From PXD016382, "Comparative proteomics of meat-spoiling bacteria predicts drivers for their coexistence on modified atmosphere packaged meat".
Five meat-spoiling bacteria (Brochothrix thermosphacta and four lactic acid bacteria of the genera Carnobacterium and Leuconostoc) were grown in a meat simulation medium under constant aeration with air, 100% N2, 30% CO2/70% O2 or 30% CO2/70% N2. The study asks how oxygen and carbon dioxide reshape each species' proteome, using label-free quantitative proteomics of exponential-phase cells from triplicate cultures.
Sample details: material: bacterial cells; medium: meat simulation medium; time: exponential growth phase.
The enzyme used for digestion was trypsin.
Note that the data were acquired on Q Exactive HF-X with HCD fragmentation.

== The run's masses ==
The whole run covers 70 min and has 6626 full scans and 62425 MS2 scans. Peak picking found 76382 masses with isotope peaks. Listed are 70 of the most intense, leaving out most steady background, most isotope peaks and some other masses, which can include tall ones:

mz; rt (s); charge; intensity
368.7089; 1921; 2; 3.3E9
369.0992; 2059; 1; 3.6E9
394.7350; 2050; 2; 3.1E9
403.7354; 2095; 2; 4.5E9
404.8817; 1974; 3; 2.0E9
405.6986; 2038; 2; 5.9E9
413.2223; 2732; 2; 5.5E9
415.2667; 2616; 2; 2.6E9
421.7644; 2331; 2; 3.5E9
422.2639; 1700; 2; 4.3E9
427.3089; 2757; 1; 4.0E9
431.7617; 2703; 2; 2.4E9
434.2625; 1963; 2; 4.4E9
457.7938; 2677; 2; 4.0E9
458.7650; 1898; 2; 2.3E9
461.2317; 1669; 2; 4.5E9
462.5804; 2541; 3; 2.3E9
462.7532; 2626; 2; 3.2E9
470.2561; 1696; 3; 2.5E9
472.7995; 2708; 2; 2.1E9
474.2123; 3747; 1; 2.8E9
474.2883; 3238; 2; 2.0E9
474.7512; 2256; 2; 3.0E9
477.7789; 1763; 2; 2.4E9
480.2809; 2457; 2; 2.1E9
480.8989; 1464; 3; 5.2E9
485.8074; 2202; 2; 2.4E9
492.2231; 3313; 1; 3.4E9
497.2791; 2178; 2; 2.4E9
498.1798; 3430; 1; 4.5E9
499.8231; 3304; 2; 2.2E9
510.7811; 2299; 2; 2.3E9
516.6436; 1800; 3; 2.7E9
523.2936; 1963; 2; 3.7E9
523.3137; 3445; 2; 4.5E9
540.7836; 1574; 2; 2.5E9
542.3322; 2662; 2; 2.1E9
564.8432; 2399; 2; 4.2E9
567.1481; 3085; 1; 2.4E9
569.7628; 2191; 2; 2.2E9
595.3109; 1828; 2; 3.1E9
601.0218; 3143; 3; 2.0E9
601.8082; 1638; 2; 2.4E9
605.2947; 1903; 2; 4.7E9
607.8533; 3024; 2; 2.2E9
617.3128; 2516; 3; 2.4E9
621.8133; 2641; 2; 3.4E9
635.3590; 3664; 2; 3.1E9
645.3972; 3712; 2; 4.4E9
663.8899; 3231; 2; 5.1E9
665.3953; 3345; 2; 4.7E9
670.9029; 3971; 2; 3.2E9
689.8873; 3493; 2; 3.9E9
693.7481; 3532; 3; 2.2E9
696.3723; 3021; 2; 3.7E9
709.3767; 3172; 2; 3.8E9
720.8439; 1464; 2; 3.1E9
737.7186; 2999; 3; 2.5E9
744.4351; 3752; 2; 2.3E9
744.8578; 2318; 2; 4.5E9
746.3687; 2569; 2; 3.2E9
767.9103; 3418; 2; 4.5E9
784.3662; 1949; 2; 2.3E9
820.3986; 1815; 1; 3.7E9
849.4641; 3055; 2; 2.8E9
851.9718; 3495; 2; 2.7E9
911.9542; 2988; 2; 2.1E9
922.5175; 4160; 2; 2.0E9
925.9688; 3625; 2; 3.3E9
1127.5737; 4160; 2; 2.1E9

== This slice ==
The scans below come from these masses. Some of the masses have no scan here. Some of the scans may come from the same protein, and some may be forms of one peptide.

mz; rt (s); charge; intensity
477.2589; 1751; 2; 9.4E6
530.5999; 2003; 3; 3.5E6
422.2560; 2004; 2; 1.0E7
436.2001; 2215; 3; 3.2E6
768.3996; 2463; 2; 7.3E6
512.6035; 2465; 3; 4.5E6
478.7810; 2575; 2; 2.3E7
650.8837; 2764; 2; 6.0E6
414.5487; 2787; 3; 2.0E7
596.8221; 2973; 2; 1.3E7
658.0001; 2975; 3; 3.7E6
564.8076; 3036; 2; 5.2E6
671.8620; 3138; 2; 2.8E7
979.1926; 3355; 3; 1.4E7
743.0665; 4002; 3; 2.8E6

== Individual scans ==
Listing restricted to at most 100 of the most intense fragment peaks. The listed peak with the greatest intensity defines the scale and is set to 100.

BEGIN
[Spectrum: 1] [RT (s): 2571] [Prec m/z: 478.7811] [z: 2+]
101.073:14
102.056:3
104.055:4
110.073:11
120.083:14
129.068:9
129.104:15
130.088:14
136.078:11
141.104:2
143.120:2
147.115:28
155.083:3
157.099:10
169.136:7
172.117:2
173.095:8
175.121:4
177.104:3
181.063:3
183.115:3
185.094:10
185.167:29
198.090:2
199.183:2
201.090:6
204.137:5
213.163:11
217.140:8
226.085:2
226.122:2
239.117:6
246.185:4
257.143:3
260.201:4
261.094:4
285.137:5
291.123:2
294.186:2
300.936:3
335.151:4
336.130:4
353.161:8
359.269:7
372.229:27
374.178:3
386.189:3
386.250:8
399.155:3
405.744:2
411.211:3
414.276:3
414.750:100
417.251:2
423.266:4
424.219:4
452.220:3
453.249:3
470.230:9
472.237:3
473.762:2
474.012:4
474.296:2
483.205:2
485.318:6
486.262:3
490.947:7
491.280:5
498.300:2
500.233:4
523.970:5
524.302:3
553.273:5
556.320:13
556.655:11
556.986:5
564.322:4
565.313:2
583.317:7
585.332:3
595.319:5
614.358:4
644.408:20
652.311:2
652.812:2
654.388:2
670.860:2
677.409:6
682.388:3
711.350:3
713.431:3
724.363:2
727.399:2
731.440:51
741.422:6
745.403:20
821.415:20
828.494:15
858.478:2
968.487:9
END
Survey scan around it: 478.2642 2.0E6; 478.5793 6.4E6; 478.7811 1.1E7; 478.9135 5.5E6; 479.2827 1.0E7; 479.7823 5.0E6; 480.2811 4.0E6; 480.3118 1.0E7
Likeliest peptide: GAPSGLDLVK (prob. 0.99)
From: NADP-dependent oxidoreductase (RAK27_14300, A0AAW9JYY9)
Matched peaks:
m/z 101.07: a2
m/z 129.07: b2
m/z 129.10: y1-18
m/z 130.09: y1-17
m/z 147.12: y1
m/z 226.12: b3
m/z 246.19: y2
m/z 359.27: y3
m/z 405.74: y8-18^2
m/z 414.75: y8^2
m/z 470.23: internal-PSGLD
m/z 474.30: y4
m/z 583.32: internal-PSGLDL
m/z 644.41: y6
m/z 713.43: y7-18
m/z 731.44: y7
m/z 828.49: y8
Another precursor seems to contribute: INTHFPEGDYLK/3 at m/z 478.58, with y2 260.20, y3 423.27, y5 595.32, y6 724.36, y7 821.42, y8 968.49

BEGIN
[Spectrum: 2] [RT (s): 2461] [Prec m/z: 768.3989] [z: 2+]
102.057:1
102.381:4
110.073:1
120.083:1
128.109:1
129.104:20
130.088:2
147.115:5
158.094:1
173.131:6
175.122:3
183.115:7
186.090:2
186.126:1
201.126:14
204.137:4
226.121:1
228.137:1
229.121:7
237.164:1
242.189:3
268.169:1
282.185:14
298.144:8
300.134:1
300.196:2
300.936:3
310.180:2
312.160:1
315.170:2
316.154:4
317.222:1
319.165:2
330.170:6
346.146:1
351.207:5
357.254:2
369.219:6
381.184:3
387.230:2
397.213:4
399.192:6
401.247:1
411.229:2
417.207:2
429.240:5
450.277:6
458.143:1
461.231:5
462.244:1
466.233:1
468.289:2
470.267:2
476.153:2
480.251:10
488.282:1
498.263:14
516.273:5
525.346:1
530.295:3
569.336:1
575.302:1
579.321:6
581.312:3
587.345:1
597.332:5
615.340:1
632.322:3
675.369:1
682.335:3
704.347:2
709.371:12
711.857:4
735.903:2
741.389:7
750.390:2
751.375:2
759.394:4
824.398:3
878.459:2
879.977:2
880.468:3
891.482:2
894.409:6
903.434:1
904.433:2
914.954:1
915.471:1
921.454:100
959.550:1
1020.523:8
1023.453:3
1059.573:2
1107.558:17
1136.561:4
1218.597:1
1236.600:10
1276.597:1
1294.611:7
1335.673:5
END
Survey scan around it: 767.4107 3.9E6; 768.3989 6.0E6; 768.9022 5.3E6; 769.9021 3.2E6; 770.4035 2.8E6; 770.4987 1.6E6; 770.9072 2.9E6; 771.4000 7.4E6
Likeliest peptide: VTVESVPDQGTTFR (prob. 0.99)
From: histidine kinase (RAK27_01160, A0AAW9JX31)
Matched peaks:
m/z 102.06: immonium E
m/z 120.08: immonium F
m/z 158.09: y1-17
m/z 173.13: a2
m/z 175.12: y1
m/z 183.12: b2-18
m/z 186.09: internal-QG
m/z 201.13: b2
m/z 229.12: internal-VE
m/z 282.19: b3-18
m/z 298.14: internal-VES-18
m/z 300.20: b3
m/z 312.16: internal-VPD
m/z 316.15: internal-VES
m/z 330.17: internal-TVE
m/z 399.19: internal-SVPD
m/z 401.25: a4
m/z 411.23: b4-18
m/z 429.24: b4
m/z 461.23: y8^2
m/z 498.26: b5-18
m/z 516.27: b5
m/z 581.31: y5
m/z 587.35: a6
m/z 597.33: b6-18
m/z 615.34: b6
m/z 709.37: y6
m/z 759.39: precursor-18^2
m/z 824.40: y7
m/z 904.43: y8-17
m/z 921.45: y8
m/z 1020.52: y9
m/z 1107.56: y10
m/z 1218.60: y11-18
m/z 1236.60: y11
m/z 1335.67: y12

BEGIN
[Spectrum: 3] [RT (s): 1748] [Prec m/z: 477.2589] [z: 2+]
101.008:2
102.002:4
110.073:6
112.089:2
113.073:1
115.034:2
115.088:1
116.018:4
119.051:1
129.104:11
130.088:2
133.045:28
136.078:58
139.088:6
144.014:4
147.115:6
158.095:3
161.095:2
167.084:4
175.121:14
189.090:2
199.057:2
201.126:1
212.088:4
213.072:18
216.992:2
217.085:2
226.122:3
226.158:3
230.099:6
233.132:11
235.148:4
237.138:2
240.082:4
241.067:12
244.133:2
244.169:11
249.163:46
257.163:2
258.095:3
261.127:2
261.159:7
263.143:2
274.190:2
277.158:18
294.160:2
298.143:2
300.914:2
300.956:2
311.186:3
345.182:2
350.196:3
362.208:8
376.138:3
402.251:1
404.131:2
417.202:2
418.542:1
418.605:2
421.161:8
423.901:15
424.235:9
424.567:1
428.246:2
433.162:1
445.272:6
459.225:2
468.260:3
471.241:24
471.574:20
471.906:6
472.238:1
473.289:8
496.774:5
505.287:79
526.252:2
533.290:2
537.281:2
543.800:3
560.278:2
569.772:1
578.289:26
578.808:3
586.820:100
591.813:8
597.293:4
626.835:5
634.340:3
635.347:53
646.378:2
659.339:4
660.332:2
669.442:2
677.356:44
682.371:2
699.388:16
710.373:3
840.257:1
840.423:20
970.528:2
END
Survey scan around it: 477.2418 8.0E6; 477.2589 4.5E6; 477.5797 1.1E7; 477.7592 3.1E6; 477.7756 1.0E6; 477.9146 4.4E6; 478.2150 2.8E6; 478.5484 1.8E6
Likeliest peptide: IYVTDTNK (prob. 0.99)
From: histidine kinase (RAK27_01160, A0AAW9JX31)
Matched peaks:
m/z 129.10: y1-18
m/z 130.09: y1-17
m/z 136.08: immonium Y
m/z 147.12: y1
m/z 244.13: y2-17
m/z 249.16: a2
m/z 261.16: y2
m/z 277.16: b2
m/z 345.18: y3-17
m/z 362.21: y3
m/z 417.20: internal-VTDT
m/z 459.23: y4-18
m/z 560.28: y5-18
m/z 578.29: y5
m/z 659.34: y6-18
m/z 660.33: y6-17
m/z 677.36: y6
m/z 840.42: y7
Another precursor seems to contribute: C[Carbamidomethyl]PYGPRPEAQVR/3 at m/z 477.25, with y1 175.12, b2 258.10, y2 274.19, y3 402.25, b3 421.16, y4 473.29, y6 699.39

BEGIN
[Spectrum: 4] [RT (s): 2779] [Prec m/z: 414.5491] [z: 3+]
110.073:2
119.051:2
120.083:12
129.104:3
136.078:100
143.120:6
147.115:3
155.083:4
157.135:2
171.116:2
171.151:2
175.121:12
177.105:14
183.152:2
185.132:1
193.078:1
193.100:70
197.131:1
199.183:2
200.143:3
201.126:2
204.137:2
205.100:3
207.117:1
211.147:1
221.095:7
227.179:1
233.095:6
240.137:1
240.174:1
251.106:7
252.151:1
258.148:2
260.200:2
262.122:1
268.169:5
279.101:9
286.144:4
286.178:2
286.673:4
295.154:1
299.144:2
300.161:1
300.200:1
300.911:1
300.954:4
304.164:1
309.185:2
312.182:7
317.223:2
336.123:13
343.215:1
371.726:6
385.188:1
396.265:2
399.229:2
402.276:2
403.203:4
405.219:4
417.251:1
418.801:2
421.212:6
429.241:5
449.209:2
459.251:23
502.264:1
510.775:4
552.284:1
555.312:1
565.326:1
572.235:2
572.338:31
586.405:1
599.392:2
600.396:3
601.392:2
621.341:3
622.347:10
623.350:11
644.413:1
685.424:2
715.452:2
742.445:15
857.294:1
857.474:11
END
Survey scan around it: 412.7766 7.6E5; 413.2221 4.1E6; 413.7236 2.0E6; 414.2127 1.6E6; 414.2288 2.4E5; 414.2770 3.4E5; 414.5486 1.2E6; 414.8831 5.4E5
Likeliest peptide: unidentified

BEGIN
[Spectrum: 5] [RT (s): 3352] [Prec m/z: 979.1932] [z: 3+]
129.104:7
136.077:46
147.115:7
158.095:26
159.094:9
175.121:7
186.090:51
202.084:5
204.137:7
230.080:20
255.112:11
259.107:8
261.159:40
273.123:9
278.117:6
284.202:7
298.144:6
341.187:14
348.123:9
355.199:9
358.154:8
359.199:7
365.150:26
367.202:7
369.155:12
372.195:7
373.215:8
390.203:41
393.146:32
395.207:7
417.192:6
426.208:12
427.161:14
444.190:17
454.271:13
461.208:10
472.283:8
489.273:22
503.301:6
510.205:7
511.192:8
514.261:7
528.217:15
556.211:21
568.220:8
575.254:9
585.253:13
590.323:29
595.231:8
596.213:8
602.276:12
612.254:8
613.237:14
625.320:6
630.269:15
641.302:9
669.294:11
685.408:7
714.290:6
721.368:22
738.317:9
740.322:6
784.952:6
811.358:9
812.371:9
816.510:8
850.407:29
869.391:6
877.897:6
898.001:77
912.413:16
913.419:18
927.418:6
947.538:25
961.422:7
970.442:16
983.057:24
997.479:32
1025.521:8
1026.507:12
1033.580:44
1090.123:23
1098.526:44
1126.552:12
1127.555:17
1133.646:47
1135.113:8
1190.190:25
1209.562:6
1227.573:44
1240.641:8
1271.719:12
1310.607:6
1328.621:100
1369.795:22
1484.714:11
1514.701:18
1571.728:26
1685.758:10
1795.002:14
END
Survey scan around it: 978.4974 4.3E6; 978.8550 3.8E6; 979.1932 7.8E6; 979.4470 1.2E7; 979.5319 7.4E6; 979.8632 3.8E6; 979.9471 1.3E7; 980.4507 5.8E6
Likeliest peptide: DGGYYLSLTAVPEAQPDKNVTIVSIQR via the M+1 peak (prob. 0.99)
From: NADP-dependent oxidoreductase (RAK27_14300, A0AAW9JYY9)
Matched peaks:
m/z 136.08: immonium Y
m/z 158.10: y1-17
m/z 175.12: y1
m/z 202.08: a3
m/z 230.08: b3
m/z 278.12: internal-GGY
m/z 298.14: internal-PEA
m/z 341.19: internal-PDK
m/z 365.15: a4
m/z 373.22: internal-SLTA
m/z 393.15: b4
m/z 426.21: internal-PEAQ
m/z 503.30: y4
m/z 528.22: a5
m/z 556.21: b5
m/z 641.30: a6
m/z 669.29: b6
m/z 685.41: y12^2
m/z 738.32: b7-18
m/z 784.95: y14^2
m/z 816.51: y7
m/z 898.00: y16^2
m/z 947.54: y17^2
m/z 983.06: y18^2
m/z 1033.58: y19^2
m/z 1090.12: y20^2
m/z 1133.65: y21^2
m/z 1190.19: y22^2
m/z 1271.72: y23^2
m/z 1369.80: y12
m/z 1795.00: y16

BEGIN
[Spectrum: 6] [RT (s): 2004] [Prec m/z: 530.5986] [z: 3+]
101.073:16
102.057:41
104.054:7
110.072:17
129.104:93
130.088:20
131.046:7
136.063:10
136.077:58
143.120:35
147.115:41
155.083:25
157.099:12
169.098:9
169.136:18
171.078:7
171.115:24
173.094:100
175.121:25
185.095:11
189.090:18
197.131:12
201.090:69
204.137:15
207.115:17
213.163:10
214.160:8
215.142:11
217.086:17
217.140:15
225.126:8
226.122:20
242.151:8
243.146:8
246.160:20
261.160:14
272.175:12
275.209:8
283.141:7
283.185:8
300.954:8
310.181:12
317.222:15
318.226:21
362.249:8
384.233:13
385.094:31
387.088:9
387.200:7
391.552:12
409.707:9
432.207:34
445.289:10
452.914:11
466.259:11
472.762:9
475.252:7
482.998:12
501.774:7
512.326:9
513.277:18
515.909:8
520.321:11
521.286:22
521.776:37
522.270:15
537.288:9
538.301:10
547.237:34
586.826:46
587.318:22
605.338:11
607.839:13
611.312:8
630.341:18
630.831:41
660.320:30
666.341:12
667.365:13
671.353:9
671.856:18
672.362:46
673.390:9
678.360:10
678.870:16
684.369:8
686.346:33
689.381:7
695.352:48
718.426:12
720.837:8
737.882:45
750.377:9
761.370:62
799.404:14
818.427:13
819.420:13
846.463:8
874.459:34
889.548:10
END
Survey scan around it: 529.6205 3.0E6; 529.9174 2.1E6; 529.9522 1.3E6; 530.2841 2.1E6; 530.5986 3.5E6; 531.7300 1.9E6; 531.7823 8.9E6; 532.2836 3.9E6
Likeliest peptide: AEESGNKLTLDC[Carbamidomethyl]PR (prob. 0.99)
From: histidine kinase (RAK27_01160, A0AAW9JX31)
Matched peaks:
m/z 102.06: immonium E
m/z 173.09: a2
m/z 175.12: y1
m/z 201.09: b2
m/z 272.18: y2
m/z 387.20: internal-SGNK
m/z 432.21: y3
m/z 513.28: b10-18^2
m/z 547.24: y4
m/z 587.32: y10^2
m/z 630.83: y11^2
m/z 660.32: y5
m/z 686.35: y12-18^2
m/z 695.35: y12^2
m/z 761.37: y6
m/z 874.46: y7

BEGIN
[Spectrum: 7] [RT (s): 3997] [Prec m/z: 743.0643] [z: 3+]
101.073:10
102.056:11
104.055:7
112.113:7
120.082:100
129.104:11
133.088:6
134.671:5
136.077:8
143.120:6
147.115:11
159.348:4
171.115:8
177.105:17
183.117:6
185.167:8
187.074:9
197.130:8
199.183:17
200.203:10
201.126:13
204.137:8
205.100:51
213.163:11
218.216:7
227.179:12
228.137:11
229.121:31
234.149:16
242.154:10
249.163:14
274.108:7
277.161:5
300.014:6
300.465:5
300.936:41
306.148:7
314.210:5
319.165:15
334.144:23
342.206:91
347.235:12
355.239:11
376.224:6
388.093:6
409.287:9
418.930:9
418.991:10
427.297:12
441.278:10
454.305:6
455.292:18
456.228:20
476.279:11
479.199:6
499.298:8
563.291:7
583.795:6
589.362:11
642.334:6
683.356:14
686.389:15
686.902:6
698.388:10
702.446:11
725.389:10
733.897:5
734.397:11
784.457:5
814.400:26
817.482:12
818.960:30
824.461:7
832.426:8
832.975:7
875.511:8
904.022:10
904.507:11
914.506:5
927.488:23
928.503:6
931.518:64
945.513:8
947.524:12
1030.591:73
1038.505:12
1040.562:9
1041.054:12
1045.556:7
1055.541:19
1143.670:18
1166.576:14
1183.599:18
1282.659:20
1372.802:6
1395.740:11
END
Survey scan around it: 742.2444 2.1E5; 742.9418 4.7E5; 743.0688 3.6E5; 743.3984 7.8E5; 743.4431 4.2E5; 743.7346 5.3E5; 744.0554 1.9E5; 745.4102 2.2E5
Likeliest peptide: FGESGLGLAIVQQLMNLHDGK (prob. 0.99)
From: histidine kinase (RAK27_01160, A0AAW9JX31)
Matched peaks:
m/z 101.07: immonium Q
m/z 102.06: immonium E
m/z 104.06: immonium M
m/z 120.08: immonium F
m/z 129.10: y1-18
m/z 147.12: y1
m/z 177.11: a2
m/z 204.14: y2
m/z 205.10: b2
m/z 228.14: internal-GLG
m/z 242.15: internal-GLA
m/z 274.11: internal-GES
m/z 306.15: a3
m/z 319.17: y3
m/z 334.14: b3
m/z 355.24: internal-LGLA
m/z 456.23: y4
m/z 583.80: y10-17^2
m/z 683.36: y6
m/z 698.39: y12^2
m/z 725.39: y13-17^2
m/z 733.90: y13^2
m/z 814.40: y7
m/z 818.96: y15^2
m/z 832.43: b9
m/z 875.51: y16^2
m/z 904.02: y17^2
m/z 927.49: y8
m/z 945.51: b10
m/z 947.52: y18^2
m/z 1038.51: y9-17
m/z 1040.56: y20^2
m/z 1041.05: b20^2
m/z 1055.54: y9
m/z 1166.58: y10-17
m/z 1183.60: y10
m/z 1282.66: y11
m/z 1395.74: y12
Another precursor seems to contribute: LDLLVNDILELSK/2 at m/z 742.94, with b2 229.12, y2 234.15, b3 342.21, y3 347.24, b4 455.29, y4 476.28, y5 589.36, y6 702.45, y7 817.48, y8 931.52, y9 1030.59, y10 1143.67

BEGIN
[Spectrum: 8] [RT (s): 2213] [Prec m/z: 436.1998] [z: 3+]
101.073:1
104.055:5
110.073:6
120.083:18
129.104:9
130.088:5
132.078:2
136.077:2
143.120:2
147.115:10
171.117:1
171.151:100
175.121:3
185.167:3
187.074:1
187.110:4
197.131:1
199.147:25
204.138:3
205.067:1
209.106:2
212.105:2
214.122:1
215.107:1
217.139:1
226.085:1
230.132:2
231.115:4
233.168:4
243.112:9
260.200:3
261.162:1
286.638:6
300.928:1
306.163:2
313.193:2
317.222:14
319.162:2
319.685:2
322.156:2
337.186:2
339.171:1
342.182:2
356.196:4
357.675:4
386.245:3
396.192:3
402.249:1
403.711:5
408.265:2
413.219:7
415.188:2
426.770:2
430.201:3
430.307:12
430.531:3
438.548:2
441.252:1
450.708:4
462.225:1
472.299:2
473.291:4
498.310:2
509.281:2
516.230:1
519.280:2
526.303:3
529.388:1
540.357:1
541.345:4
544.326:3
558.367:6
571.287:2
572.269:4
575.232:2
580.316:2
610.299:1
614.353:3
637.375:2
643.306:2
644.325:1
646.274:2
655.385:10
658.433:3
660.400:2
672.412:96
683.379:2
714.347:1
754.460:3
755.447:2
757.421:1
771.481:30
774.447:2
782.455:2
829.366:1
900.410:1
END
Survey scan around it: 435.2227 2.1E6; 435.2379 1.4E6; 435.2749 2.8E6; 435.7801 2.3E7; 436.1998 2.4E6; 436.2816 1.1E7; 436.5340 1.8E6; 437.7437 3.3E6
Likeliest peptide: QFMADAAHEMR (prob. 0.90)
From: histidine kinase (RAK27_01160, A0AAW9JX31)
Matched peaks:
m/z 101.07: a1
m/z 104.06: immonium M
m/z 110.07: immonium H
m/z 120.08: immonium F
m/z 175.12: y1
m/z 286.64: y4^2
m/z 306.16: y2
m/z 322.16: y5^2
m/z 357.68: y6^2
m/z 415.19: y7^2
m/z 430.20: precursor-18^3
m/z 450.71: y8^2
m/z 516.23: y9^2
m/z 572.27: y4
m/z 575.23: b5-18
m/z 643.31: y5
m/z 646.27: b6-18
m/z 714.35: y6
m/z 829.37: y7
m/z 900.41: y8
Another precursor seems to contribute: VVNQLGLK/2 at m/z 435.78, with y1 147.12, b2 199.15, y2 260.20, b3 313.19, y3 317.22, y4 430.31, b4 441.25, y5 558.37, y6 672.41, y7 771.48

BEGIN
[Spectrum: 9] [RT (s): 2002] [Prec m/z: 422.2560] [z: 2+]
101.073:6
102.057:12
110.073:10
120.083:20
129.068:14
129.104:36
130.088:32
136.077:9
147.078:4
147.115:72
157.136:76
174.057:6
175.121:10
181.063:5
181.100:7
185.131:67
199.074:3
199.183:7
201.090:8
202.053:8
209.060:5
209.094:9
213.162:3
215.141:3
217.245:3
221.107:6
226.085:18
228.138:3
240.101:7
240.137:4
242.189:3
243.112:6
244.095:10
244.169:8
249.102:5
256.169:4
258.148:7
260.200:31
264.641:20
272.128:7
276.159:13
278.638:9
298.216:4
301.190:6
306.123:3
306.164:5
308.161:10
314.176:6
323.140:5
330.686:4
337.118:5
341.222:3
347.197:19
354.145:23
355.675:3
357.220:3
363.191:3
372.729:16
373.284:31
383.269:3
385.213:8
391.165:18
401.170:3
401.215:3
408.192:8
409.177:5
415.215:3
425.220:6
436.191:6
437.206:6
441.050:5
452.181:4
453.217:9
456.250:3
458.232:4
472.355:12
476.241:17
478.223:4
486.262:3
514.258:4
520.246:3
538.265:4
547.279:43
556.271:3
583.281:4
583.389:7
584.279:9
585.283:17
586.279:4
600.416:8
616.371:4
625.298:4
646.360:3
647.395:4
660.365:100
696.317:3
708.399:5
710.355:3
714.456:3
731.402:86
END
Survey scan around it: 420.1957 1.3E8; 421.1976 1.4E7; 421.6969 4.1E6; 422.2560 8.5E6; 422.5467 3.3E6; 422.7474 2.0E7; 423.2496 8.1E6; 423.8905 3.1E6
Likeliest peptide: ENQVLIK (prob. 0.99)
From: NADP-dependent oxidoreductase (RAK27_14300, A0AAW9JYY9)
Matched peaks:
m/z 101.07: immonium Q
m/z 102.06: a1
m/z 129.10: y1-18
m/z 130.09: y1-17
m/z 147.12: y1
m/z 226.09: b2-18
m/z 242.19: y2-18
m/z 244.10: b2
m/z 260.20: y2
m/z 341.22: internal-QVL
m/z 354.15: b3-18
m/z 373.28: y3
m/z 453.22: b4-18
m/z 472.36: y4
m/z 583.39: y5-17
m/z 600.42: y5
m/z 714.46: y6
Another precursor seems to contribute: IALAEAEK/2 at m/z 422.75, with b2 185.13, y2 276.16, b3 298.22, y3 347.20, y4 476.24, y5 547.28, y6 660.37, y7 731.40

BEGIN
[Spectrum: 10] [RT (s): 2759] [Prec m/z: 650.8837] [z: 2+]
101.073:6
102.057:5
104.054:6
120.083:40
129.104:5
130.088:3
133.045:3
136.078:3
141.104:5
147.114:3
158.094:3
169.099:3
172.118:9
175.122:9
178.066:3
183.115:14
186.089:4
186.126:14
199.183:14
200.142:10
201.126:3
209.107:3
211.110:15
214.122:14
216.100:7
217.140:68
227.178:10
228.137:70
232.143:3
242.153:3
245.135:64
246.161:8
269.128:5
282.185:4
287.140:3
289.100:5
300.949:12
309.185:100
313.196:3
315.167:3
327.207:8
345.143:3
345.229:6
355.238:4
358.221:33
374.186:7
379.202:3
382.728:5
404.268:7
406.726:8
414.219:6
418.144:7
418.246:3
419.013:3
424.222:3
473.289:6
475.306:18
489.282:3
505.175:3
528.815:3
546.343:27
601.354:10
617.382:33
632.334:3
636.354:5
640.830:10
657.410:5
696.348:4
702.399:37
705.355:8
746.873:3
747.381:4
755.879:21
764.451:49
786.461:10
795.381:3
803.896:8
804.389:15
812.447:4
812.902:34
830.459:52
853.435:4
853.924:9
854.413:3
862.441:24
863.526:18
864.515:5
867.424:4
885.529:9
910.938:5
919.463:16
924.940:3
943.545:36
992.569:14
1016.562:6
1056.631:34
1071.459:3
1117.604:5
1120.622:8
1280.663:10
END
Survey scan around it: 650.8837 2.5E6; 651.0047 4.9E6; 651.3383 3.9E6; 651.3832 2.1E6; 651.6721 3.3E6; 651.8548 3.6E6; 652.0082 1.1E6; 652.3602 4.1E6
Likeliest peptide: MILLQTQQVAR (prob. 0.99)
From: ABC-F family ATP-binding cassette domain-containing protein (RAK27_09130, A0AAW9JU80)
Matched peaks:
m/z 101.07: immonium Q
m/z 104.05: immonium M
m/z 158.09: y1-17
m/z 175.12: y1
m/z 217.14: a2
m/z 245.14: b2
m/z 246.16: y2
m/z 345.23: y3
m/z 355.24: internal-LLQ
m/z 358.22: b3
m/z 406.73: y7-18^2
m/z 473.29: y4
m/z 528.82: y9^2
m/z 601.35: y5
m/z 702.40: y6
m/z 812.45: y7-18
m/z 830.46: y7
m/z 943.55: y8
m/z 1056.63: y9
Another precursor seems to contribute: INVNTEC[Carbamidomethyl]QEVFAAATRK/3 at m/z 651.00, with y1 147.11, b2 228.14, b3 327.21, y3 404.27, y4 475.31, y5 546.34, y6 617.38, y7 764.45, y8 863.53, y9 992.57, y10 1120.62, y11 1280.66

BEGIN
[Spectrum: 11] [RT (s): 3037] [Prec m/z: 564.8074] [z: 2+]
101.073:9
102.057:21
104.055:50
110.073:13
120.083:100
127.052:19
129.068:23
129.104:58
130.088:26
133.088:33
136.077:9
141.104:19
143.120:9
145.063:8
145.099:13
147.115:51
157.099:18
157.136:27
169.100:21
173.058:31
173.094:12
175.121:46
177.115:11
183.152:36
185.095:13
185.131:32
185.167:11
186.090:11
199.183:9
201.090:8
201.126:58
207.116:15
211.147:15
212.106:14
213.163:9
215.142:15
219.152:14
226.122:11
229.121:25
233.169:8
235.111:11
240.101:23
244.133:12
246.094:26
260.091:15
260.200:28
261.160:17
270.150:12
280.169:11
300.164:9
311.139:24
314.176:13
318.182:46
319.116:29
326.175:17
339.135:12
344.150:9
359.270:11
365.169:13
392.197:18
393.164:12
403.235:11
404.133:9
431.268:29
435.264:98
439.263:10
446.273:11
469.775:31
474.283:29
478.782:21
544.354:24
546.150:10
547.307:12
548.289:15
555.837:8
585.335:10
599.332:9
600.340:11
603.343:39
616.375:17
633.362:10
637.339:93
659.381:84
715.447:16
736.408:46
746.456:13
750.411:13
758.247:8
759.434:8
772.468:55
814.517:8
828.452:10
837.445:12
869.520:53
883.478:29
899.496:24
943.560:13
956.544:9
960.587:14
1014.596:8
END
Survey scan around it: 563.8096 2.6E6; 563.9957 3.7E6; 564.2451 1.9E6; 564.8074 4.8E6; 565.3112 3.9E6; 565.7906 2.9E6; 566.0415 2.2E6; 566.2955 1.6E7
Likeliest peptide: GDSPIDLLGNK (prob. 0.99)
From: histidine kinase (RAK27_01160, A0AAW9JX31)
Matched peaks:
m/z 129.10: y1-18
m/z 130.09: y1-17
m/z 145.06: a2
m/z 147.12: y1
m/z 173.06: b2
m/z 244.13: y2-17
m/z 260.09: b3
m/z 261.16: y2
m/z 318.18: y3
m/z 326.18: internal-PID
m/z 339.14: b4-18
m/z 431.27: y4
m/z 435.26: y8^2
m/z 439.26: internal-PIDL
m/z 469.78: y9-18^2
m/z 478.78: y9^2
m/z 544.35: y5
m/z 659.38: y6
m/z 772.47: y7
m/z 869.52: y8

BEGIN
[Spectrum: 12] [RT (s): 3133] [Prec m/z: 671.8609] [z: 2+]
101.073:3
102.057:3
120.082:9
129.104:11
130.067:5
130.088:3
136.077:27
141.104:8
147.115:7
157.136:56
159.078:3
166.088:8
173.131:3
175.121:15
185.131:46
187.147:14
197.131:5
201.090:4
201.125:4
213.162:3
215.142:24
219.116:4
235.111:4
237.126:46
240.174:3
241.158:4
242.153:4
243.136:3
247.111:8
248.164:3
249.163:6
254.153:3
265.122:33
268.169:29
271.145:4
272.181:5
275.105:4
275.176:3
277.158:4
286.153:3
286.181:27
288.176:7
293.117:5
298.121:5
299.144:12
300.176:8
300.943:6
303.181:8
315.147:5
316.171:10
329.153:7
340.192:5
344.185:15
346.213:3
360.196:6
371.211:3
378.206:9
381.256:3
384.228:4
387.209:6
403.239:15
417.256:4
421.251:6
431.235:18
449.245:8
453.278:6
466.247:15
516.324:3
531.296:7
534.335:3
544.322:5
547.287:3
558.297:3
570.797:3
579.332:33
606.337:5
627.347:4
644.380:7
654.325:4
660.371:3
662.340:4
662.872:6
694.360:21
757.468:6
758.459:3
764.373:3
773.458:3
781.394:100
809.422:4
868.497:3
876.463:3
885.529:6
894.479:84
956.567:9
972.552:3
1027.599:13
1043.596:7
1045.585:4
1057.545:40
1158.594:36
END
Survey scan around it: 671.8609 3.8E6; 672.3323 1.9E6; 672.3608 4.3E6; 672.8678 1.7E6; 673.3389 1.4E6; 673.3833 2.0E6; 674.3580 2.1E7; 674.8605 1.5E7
Likeliest peptide: ALTYLSDLYQR (prob. 0.99)
From: NADP-dependent oxidoreductase (RAK27_14300, A0AAW9JYY9)
Matched peaks:
m/z 101.07: immonium Q
m/z 136.08: immonium Y
m/z 157.14: a2
m/z 173.13: internal-LS-28
m/z 175.12: y1
m/z 185.13: b2
m/z 187.15: internal-LT-28
m/z 197.13: internal-LT-18
m/z 201.13: internal-LS
m/z 215.14: internal-LT
m/z 237.13: internal-TY-28
m/z 247.11: internal-TY-18
m/z 249.16: internal-YL-28
m/z 265.12: internal-TY
m/z 268.17: b3-18
m/z 277.16: internal-YL
m/z 286.15: y2-17
m/z 286.18: b3
m/z 303.18: y2
m/z 360.20: internal-LTY-18
m/z 378.21: internal-LTY
m/z 421.25: a4
m/z 431.24: b4-18
m/z 449.25: b4
m/z 466.25: y3
m/z 544.32: b5-18
m/z 570.80: y9-18^2
m/z 579.33: y4
m/z 694.36: y5
m/z 764.37: y6-17
m/z 781.39: y6
m/z 876.46: y7-18
m/z 894.48: y7
m/z 1057.55: y8
m/z 1158.59: y9

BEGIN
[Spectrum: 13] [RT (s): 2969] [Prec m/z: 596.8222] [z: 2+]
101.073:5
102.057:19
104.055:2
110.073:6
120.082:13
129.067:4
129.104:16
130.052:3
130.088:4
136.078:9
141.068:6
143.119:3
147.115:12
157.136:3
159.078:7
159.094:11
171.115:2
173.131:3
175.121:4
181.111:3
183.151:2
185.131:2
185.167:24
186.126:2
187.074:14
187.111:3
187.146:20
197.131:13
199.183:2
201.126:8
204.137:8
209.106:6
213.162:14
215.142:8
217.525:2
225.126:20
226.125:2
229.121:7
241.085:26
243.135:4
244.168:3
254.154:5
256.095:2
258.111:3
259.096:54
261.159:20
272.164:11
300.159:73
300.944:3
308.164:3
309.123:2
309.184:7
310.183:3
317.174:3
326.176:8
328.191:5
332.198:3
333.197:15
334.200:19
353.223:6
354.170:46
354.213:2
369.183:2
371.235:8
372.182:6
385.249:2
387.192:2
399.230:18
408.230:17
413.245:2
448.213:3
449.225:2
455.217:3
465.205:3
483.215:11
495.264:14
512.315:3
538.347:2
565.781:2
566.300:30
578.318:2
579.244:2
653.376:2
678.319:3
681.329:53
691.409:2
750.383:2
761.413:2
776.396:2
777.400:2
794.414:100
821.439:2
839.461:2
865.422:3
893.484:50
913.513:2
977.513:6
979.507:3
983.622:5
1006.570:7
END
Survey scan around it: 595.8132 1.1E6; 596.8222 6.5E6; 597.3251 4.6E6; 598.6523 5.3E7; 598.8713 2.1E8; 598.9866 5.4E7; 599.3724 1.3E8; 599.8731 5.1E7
Likeliest peptide: ADIVLDASFGGK (prob. 0.99)
From: NADP-dependent oxidoreductase (RAK27_14300, A0AAW9JYY9)
Matched peaks:
m/z 120.08: immonium F
m/z 129.10: y1-18
m/z 130.09: y1-17
m/z 147.12: y1
m/z 159.08: a2
m/z 185.17: internal-IV-28
m/z 186.13: y2-18
m/z 187.07: b2
m/z 187.11: y2-17
m/z 201.13: internal-DI-28
m/z 204.14: y2
m/z 213.16: internal-IV
m/z 229.12: internal-DI
m/z 261.16: y3
m/z 272.16: a3
m/z 300.16: b3
m/z 328.19: internal-DIV
m/z 371.24: a4
m/z 387.19: internal-LDAS
m/z 399.23: b4
m/z 408.23: y4
m/z 495.26: y5
m/z 512.32: b5
m/z 566.30: y6
m/z 681.33: y7
m/z 794.41: y8
m/z 893.48: y9
m/z 1006.57: y10

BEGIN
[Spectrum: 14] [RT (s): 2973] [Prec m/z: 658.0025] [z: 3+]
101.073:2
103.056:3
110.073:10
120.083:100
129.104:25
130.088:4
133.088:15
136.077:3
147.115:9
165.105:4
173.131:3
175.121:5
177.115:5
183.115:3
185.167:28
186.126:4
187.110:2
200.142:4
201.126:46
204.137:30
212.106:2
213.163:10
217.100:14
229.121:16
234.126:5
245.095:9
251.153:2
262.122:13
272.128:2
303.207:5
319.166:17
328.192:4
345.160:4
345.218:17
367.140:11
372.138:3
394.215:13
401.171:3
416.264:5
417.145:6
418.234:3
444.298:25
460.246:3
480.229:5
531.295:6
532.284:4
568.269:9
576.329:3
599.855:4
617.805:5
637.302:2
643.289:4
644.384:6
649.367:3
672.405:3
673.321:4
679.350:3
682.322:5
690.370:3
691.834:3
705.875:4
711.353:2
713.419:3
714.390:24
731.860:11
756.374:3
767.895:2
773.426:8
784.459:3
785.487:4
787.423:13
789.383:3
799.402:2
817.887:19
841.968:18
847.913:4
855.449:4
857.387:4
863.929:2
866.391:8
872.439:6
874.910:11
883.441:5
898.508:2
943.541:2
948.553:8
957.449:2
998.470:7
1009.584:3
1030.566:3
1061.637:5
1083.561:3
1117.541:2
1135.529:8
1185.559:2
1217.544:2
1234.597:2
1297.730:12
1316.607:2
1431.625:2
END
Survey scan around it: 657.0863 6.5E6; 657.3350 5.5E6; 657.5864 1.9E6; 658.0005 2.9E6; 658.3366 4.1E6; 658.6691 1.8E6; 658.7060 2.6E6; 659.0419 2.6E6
Likeliest peptide: DLFTLHQDTNPNC[Carbamidomethyl]IVGK (prob. 0.99)
From: Rrf2 family transcriptional regulator (RAK27_11665, A0AAW9JRF2)
Matched peaks:
m/z 101.07: immonium Q
m/z 110.07: immonium H
m/z 120.08: immonium F
m/z 129.10: y1-18
m/z 130.09: y1-17
m/z 147.12: y1
m/z 186.13: y2-18
m/z 187.11: y2-17
m/z 201.13: a2
m/z 204.14: y2
m/z 229.12: b2
m/z 303.21: y3
m/z 372.14: internal-PNC[Carbamidomethyl]
m/z 394.22: y7^2
m/z 576.33: y5
m/z 690.37: y6
m/z 691.83: y12^2
m/z 787.42: y7
m/z 855.45: b7
m/z 863.93: y15-17^2
m/z 872.44: y15^2
m/z 1117.54: y10
m/z 1185.56: b10

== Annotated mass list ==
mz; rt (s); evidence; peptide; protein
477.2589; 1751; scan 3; IYVTDTNK; histidine kinase (A0AAW9JX31)
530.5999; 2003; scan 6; AEESGNKLTLDC[Carbamidomethyl]PR; histidine kinase (A0AAW9JX31)
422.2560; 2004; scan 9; ENQVLIK; NADP-dependent oxidoreductase (A0AAW9JYY9)
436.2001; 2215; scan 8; QFMADAAHEMR; histidine kinase (A0AAW9JX31)
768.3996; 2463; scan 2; VTVESVPDQGTTFR; histidine kinase (A0AAW9JX31)
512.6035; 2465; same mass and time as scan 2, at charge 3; VTVESVPDQGTTFR; histidine kinase (A0AAW9JX31)
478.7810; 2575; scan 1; GAPSGLDLVK; NADP-dependent oxidoreductase (A0AAW9JYY9)
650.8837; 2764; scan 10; MILLQTQQVAR; ABC-F family ATP-binding cassette domain-containing protein (A0AAW9JU80)
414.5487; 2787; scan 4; unknown; -
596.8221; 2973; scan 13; ADIVLDASFGGK; NADP-dependent oxidoreductase (A0AAW9JYY9)
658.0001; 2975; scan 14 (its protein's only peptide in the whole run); DLFTLHQDTNPNC[Carbamidomethyl]IVGK; Rrf2 family transcriptional regulator (A0AAW9JRF2) (rests on one peptide)
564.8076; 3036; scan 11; GDSPIDLLGNK; histidine kinase (A0AAW9JX31)
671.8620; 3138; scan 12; ALTYLSDLYQR; NADP-dependent oxidoreductase (A0AAW9JYY9)
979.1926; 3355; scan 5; DGGYYLSLTAVPEAQPDKNVTIVSIQR via the M+1 peak; NADP-dependent oxidoreductase (A0AAW9JYY9)
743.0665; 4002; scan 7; FGESGLGLAIVQQLMNLHDGK; histidine kinase (A0AAW9JX31)

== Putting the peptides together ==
- Scans 1, 5, 9, 12 and 13: 5 peptides of NADP-dependent oxidoreductase (RAK27_14300, A0AAW9JYY9). These scans cover residues 28-34, 206-254 and 263-273 of its 314 residues.
- Scans 2, 3, 6, 7, 8 and 11: 6 peptides of histidine kinase (RAK27_01160, A0AAW9JX31). These scans cover residues 72-79, 112-122, 247-257, 336-349 and 426-460 of its 483 residues.